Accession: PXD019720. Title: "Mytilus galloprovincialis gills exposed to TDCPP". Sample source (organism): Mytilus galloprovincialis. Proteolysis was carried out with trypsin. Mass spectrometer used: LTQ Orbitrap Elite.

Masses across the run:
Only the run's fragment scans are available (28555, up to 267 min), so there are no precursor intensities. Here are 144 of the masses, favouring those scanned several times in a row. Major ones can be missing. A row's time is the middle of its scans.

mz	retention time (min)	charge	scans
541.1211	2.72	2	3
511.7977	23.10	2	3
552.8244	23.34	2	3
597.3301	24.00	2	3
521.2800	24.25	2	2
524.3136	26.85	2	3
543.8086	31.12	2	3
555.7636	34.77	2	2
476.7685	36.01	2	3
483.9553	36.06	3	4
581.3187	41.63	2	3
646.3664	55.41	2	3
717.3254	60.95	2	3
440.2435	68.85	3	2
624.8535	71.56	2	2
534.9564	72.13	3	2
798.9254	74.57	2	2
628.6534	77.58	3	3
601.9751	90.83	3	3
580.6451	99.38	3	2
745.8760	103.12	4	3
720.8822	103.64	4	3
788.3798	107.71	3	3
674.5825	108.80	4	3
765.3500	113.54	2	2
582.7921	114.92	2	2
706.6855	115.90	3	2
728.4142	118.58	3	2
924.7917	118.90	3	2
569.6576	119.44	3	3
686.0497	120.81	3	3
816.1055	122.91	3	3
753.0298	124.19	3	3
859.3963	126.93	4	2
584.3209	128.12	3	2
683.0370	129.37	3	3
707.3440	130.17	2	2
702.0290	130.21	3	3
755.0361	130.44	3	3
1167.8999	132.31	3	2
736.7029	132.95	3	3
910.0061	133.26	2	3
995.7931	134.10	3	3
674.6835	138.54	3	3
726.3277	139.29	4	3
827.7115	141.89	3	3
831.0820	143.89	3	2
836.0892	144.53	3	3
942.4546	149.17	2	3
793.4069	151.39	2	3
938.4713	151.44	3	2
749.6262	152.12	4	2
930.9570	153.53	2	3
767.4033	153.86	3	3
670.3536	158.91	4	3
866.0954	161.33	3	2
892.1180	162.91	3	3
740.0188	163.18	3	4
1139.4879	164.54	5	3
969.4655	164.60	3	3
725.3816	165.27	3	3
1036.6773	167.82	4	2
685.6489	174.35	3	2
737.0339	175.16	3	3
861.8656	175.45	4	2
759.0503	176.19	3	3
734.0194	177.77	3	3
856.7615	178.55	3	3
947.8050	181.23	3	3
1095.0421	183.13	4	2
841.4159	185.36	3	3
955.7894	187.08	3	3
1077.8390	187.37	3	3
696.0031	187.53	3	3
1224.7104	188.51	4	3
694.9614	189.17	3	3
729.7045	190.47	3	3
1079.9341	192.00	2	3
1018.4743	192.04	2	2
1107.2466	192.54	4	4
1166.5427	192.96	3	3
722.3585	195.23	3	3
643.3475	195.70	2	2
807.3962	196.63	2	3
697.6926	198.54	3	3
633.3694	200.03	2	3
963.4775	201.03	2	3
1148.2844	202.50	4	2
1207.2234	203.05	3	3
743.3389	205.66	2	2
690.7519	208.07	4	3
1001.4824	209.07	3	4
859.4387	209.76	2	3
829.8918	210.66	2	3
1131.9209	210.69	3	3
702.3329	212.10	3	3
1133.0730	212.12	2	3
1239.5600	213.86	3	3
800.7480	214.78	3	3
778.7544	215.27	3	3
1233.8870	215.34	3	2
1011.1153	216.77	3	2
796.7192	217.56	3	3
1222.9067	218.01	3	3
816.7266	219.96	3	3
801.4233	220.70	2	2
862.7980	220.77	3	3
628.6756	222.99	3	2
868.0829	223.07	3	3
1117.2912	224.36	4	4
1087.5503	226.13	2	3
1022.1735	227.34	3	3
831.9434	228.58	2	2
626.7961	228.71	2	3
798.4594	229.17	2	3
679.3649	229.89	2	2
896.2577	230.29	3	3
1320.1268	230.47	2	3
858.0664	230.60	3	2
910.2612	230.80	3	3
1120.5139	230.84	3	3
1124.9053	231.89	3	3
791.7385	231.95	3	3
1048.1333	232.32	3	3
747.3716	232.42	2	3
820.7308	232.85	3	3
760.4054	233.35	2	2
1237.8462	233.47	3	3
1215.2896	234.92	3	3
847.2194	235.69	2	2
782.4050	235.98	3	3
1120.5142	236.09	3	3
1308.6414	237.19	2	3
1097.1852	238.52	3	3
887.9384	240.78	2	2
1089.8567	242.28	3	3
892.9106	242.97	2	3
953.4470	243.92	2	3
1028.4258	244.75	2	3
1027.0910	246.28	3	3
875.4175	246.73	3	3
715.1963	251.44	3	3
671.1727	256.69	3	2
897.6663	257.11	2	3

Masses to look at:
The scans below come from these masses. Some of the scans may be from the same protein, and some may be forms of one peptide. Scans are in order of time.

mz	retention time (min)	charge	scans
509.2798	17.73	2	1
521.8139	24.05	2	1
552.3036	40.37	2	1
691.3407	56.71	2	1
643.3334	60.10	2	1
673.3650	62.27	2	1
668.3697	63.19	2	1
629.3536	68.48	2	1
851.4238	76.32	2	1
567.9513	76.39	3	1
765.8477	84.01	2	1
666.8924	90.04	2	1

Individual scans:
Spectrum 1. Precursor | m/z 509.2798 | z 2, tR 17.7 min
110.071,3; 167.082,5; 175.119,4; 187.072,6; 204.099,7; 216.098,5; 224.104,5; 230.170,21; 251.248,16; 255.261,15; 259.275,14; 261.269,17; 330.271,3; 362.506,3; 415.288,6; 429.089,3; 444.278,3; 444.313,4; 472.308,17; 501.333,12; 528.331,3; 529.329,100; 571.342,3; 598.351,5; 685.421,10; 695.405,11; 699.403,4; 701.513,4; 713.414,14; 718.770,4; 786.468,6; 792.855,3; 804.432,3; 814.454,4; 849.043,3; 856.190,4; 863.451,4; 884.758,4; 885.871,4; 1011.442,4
Proposed peptide: K[+229.1629]GGGPSTNA
Estimated confidence: tentative
Close rivals: [+229.1629]-KGGGPSTNA, speculative
Same sequence; the site is what is uncertain.
Protein: a variant or close relative of Uncharacterized protein (MGAL_10B012551, A0A8B6H523), if the peptide is right
Assignments (top candidate): b4 = 529.329, cleaved tag = 230.170, b3 = 472.308, b6 = 713.414, a4 = 501.333, b6-H2O = 695.405, a6 = 685.421, y2 = 204.099, a7 = 786.468, b2 = 415.288, y2-NH3 = 187.072, TN internal = 216.098, a3 = 444.313, b7 = 814.454, a1 = 330.271

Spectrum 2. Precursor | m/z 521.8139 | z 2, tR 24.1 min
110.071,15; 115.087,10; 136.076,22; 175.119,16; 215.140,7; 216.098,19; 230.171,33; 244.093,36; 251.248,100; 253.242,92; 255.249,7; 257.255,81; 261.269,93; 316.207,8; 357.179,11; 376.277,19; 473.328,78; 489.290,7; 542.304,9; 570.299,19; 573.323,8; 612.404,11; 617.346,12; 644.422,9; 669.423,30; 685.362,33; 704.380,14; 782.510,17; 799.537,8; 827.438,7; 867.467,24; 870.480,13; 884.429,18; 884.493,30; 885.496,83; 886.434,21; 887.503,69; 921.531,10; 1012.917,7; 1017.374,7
Proposed peptide: NELGRPK[+229.1629]
Estimated confidence: good
Close rivals: none found
Protein: Cilia- and flagella-associated protein 77 (MGAL_10B044027, A0A8B6FBL6)
Assignments: y2 = 473.328, b2 = 244.093, cleaved tag = 230.171, y4-NH3 = 669.423, b5 = 570.299, y1 = 376.277, a2 = 216.098, y5-NH3 = 782.510, b3 = 357.179, y3-NH3 = 612.404, a5 = 542.304, y5 = 799.537

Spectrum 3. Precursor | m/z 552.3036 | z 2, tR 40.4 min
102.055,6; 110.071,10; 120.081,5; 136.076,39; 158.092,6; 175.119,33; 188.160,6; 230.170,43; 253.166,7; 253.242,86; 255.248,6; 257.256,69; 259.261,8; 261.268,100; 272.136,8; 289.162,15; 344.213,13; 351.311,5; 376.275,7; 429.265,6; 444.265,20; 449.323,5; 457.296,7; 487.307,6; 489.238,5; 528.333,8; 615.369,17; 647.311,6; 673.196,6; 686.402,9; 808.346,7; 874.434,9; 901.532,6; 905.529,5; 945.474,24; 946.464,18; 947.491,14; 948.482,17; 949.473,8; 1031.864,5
Proposed peptide: [+229.1629]-NLASAENR
Estimated confidence: firm
Close rivals: none found
Protein: Matrix metalloproteinase-14 (Membrane-inserted) (MGAL_10B064187, A0A8B6GWE8)
Assignments: cleaved tag = 230.170, y1 = 175.119, b4 = 615.369, y2 = 289.162, b1 = 344.213, b5 = 686.402, b3 = 528.333, y2-NH3 = 272.136, b2 = 457.296, y1-NH3 = 158.092, imm(E) = 102.055, y6 = 647.311, y4 = 489.238

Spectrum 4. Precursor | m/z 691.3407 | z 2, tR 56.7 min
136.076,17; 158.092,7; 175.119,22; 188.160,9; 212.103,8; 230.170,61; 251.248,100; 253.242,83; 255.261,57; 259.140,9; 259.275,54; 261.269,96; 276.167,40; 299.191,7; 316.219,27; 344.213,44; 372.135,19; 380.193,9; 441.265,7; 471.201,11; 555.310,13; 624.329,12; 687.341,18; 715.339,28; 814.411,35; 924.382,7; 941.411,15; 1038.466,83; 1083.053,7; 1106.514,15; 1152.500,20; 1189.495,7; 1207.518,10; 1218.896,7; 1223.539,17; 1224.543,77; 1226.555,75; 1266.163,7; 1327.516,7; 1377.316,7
Proposed peptide: [+229.1629]-NPNC[+57.0215]VYETR
Estimated confidence: firm
Close rivals: none found
Protein: Cilia- and flagella-associated protein 77 (MGAL_10B044027, A0A8B6FBL6)
Assignments: y8 = 1038.466, cleaved tag = 230.170, b1 = 344.213, y2 = 276.167, b5 = 814.411, b4 = 715.339, a1 = 316.219, y1 = 175.119, PNC[+57.0215] internal = 372.135, a4 = 687.341, imm(Y) = 136.076, y7 = 941.411, b7 = 1106.514, b3 = 555.310, PNC[+57.0215]V internal = 471.201, y2-NH3 = 259.140, y1-NH3 = 158.092, b2 = 441.265, y7-NH3 = 924.382

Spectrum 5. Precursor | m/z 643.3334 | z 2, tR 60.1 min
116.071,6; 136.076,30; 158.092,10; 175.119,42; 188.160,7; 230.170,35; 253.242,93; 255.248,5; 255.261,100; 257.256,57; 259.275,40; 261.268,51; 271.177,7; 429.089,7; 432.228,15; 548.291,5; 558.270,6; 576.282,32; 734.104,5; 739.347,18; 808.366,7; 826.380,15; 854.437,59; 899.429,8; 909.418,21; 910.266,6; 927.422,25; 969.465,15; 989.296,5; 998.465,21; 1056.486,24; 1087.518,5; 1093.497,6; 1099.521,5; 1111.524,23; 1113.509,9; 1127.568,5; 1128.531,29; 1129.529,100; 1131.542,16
Proposed peptide: [+229.1629]-SDGSYSTAIR
Estimated confidence: firm
Close rivals: none found
Protein: Apextrin C-terminal domain-containing protein (MGAL_10B084002, A0A8B6DXX6)
Assignments: y8 = 854.437, y1 = 175.119, cleaved tag = 230.170, b4 = 576.282, imm(Y) = 136.076, b7 = 927.422, b7-H2O = 909.418, b8 = 998.465, b5 = 739.347, y9 = 969.465, b6 = 826.380, b2 = 432.228, y1-NH3 = 158.092, a7 = 899.429, b6-H2O = 808.366, y2-NH3 = 271.177, b4-H2O = 558.270, a4 = 548.291

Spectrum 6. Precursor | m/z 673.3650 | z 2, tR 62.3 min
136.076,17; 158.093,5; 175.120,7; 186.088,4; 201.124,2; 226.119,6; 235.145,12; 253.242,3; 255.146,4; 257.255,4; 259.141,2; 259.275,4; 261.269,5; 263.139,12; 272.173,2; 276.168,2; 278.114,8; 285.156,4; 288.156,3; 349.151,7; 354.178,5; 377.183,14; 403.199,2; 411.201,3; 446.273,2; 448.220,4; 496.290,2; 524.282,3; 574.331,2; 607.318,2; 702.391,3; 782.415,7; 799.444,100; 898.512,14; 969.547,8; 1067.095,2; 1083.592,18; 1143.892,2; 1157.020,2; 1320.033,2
Proposed peptide: VYNAVPQQGITR
Estimated confidence: firm
Close rivals: none found
Protein: phenylalanine--tRNA ligase (MGAL_10B027960, A0A8B6EBF2)
Assignments: y7 = 799.444, y10 = 1083.592, imm(Y) = 136.076, y8 = 898.512, b3 = 377.183, a2 = 235.145, b2 = 263.139, YN internal = 278.114, y9 = 969.547, YNA internal = 349.151, y7-NH3 = 782.415, y1 = 175.120, PQ internal = 226.119, y1-NH3 = 158.093, PQQ internal = 354.178, NA internal = 186.088, NAV internal = 285.156, b4 = 448.220, PQQG internal = 411.201, PQQGI internal = 524.282, y6 = 702.391, y2 = 276.168, y4 = 446.273, y5 = 574.331, y2-NH3 = 259.141

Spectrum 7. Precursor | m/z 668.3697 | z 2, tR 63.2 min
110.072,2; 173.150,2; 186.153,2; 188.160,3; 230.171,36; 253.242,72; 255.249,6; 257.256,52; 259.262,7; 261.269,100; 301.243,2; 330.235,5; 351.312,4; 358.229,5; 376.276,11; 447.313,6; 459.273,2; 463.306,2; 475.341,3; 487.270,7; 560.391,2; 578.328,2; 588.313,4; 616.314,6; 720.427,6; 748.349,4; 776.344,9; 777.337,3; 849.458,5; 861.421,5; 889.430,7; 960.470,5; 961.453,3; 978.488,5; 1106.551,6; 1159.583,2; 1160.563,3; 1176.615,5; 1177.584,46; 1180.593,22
Proposed peptide: [+229.1629]-EQEC[+57.0215]LAK[+229.1629]
Estimated confidence: fair
Close rivals: none found
Protein: Calponin-homology (CH) domain-containing protein (MGAL_10B066555, A0A8B6CJY6), if the peptide is right
Assignments: cleaved tag = 230.171, y1 = 376.276, b4 = 776.344, b5 = 889.430, b2 = 487.270, y4 = 720.427, y2 = 447.313, b3 = 616.314, b6 = 960.470, a4 = 748.349, y3 = 560.391, a2 = 459.273

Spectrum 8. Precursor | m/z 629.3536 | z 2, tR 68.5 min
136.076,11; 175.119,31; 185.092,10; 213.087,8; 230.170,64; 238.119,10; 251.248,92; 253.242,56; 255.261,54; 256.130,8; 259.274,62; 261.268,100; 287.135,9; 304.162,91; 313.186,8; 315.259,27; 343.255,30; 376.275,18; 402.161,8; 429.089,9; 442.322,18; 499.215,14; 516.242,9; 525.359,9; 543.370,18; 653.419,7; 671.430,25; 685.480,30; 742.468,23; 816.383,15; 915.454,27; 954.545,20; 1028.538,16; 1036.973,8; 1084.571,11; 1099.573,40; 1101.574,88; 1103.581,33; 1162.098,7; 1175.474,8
Proposed peptide: [+229.1629]-IVTQAPDER
Estimated confidence: firm
Close rivals: none found
Protein: Uncharacterized protein (MGAL_10B085626, A0A8B6GBM6)
Assignments: y2 = 304.162, cleaved tag = 230.170, y1 = 175.119, b1 = 343.255, y8 = 915.454, a1 = 315.259, b4 = 671.430, b5 = 742.468, b7 = 954.545, b3 = 543.370, b2 = 442.322, y7 = 816.383, y4-NH3 = 499.215, b3-H2O = 525.359, y4 = 516.242, y2-NH3 = 287.135, y3-NH3 = 402.161, b4-H2O = 653.419

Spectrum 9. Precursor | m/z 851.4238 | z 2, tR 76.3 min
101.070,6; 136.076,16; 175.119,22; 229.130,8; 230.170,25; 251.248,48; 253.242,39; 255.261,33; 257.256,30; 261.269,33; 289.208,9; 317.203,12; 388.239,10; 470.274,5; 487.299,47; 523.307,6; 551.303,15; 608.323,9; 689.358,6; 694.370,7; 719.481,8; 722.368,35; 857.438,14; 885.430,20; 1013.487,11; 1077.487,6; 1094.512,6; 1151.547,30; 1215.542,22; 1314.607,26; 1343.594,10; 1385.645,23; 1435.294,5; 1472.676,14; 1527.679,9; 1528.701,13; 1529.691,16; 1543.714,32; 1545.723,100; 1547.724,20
Proposed peptide: [+229.1629]-SAYGNYQSDQIAR
Estimated confidence: firm
Close rivals: none found
Protein: Cilia- and flagella-associated protein 77 (MGAL_10B044027, A0A8B6FBL6)
Assignments: y4 = 487.299, b5 = 722.368, y10 = 1151.547, y11 = 1314.607, cleaved tag = 230.170, y12 = 1385.645, b9 = 1215.542, y1 = 175.119, b6 = 885.430, imm(Y) = 136.076, b3 = 551.303, a6 = 857.438, b1 = 317.203, b7 = 1013.487, b10 = 1343.594, b2 = 388.239, a1 = 289.208, b4 = 608.323, y2-NH3 = 229.130, a5 = 694.370, imm(Q) = 101.070, y6 = 689.358, a3 = 523.307, y9 = 1094.512, y9-NH3 = 1077.487, y4-NH3 = 470.274

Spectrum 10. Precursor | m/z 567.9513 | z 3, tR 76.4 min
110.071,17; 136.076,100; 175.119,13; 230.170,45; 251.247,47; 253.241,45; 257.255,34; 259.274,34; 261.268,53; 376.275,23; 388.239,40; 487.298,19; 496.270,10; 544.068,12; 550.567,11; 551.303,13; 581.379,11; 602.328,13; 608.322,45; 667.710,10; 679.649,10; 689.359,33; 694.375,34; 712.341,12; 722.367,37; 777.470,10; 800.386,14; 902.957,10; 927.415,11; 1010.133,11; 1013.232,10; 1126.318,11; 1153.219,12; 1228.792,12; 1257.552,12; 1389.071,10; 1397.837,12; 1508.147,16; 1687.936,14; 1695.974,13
Same neutral mass as scan 9, in a different charge state and at about the same time. Recurring here: that scan's b2, b3, b4, b5, y1, y4 and y6.
Proposed peptide: [+229.1629]-SAYGNYQSDQIAR
Estimated confidence: firm
Close rivals: none found
Protein: Cilia- and flagella-associated protein 77 (MGAL_10B044027, A0A8B6FBL6)
Assignments: imm(Y) = 136.076, cleaved tag = 230.170, b4 = 608.322, b2 = 388.239, b5 = 722.367, a5 = 694.375, y6 = 689.359, y4 = 487.298, y7-NH3 = 800.386, b3 = 551.303, y1 = 175.119, y5 = 602.328

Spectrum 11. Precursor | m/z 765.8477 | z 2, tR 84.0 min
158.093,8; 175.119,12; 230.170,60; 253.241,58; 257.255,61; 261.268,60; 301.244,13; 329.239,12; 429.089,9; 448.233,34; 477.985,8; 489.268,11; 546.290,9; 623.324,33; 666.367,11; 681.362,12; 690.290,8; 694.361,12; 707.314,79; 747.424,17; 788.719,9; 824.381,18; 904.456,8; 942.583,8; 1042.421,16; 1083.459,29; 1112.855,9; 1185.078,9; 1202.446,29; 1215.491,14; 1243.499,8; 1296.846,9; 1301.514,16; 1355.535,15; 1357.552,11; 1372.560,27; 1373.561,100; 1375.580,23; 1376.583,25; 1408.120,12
Proposed peptide: [+229.1629]-VC[+57.0215]GYDGSDC[+57.0215]IR
Estimated confidence: firm
Close rivals: none found
Protein: Uncharacterized protein (MGAL_10B057730, A0A8B6H9P0)
Assignments: y6 = 707.314, cleaved tag = 230.170, y3 = 448.233, y10 = 1202.446, b8 = 1083.459, b5 = 824.381, y9 = 1042.421, a9 = 1215.491, a1 = 301.244, y1 = 175.119, b1 = 329.239, b2 = 489.268, b3 = 546.290, b9 = 1243.499, y1-NH3 = 158.093, y6-NH3 = 690.290

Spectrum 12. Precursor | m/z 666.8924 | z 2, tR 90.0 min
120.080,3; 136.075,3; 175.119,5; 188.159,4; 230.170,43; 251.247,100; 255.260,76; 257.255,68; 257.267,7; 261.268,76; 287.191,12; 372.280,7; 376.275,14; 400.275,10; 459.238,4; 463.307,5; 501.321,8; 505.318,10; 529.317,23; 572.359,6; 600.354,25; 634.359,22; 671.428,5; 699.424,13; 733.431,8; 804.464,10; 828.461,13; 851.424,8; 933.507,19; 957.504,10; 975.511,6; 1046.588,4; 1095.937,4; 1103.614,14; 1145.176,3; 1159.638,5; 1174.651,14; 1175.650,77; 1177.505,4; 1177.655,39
Proposed peptide: [+229.1629]-GIEAVEEK[+229.1629]
Estimated confidence: firm
Close rivals: none found
Protein: CFAP61 dimerisation domain-containing protein (MGAL_10B078472, A0A8B6FQD9)
Assignments: cleaved tag = 230.170, b4 = 600.354, b3 = 529.317, y3 = 634.359, y6 = 933.507, y1 = 376.275, b5 = 699.424, b6 = 828.461, b1 = 287.191, b7 = 957.504, y5 = 804.464, b2 = 400.275, y2 = 505.318, y4 = 733.431, a3 = 501.321, a2 = 372.280, a4 = 572.359, a5 = 671.428, y7 = 1046.588

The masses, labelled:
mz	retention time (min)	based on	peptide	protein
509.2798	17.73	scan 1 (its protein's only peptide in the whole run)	K[+229.1629]GGGPSTNA (uncertain)	a variant or close relative of Uncharacterized protein (A0A8B6H523), if the peptide is right (rests on one peptide)
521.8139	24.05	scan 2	NELGRPK[+229.1629]	Cilia- and flagella-associated protein 77 (A0A8B6FBL6)
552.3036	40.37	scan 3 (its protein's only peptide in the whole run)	[+229.1629]-NLASAENR	Matrix metalloproteinase-14 (Membrane-inserted) (A0A8B6GWE8) (rests on one peptide)
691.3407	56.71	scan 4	[+229.1629]-NPNC[+57.0215]VYETR	Cilia- and flagella-associated protein 77 (A0A8B6FBL6)
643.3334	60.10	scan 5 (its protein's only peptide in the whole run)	[+229.1629]-SDGSYSTAIR	Apextrin C-terminal domain-containing protein (A0A8B6DXX6) (rests on one peptide)
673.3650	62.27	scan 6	VYNAVPQQGITR	phenylalanine--tRNA ligase (A0A8B6EBF2)
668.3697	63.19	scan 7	[+229.1629]-EQEC[+57.0215]LAK[+229.1629] (uncertain)	Calponin-homology (CH) domain-containing protein (A0A8B6CJY6), if the peptide is right
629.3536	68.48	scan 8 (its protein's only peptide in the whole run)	[+229.1629]-IVTQAPDER	Uncharacterized protein (A0A8B6GBM6) (rests on one peptide)
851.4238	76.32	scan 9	[+229.1629]-SAYGNYQSDQIAR	Cilia- and flagella-associated protein 77 (A0A8B6FBL6)
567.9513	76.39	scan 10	[+229.1629]-SAYGNYQSDQIAR	Cilia- and flagella-associated protein 77 (A0A8B6FBL6)
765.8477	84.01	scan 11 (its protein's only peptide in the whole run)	[+229.1629]-VC[+57.0215]GYDGSDC[+57.0215]IR	Uncharacterized protein (A0A8B6H9P0) (rests on one peptide)
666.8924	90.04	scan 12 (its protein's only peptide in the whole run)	[+229.1629]-GIEAVEEK[+229.1629]	CFAP61 dimerisation domain-containing protein (A0A8B6FQD9) (rests on one peptide)

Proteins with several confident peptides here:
- Scans 2, 4, 9 and 10: 3 peptides of Cilia- and flagella-associated protein 77 (MGAL_10B044027, A0A8B6FBL6). These scans cover residues 33-39, 194-202 and 243-255 of its 269 residues.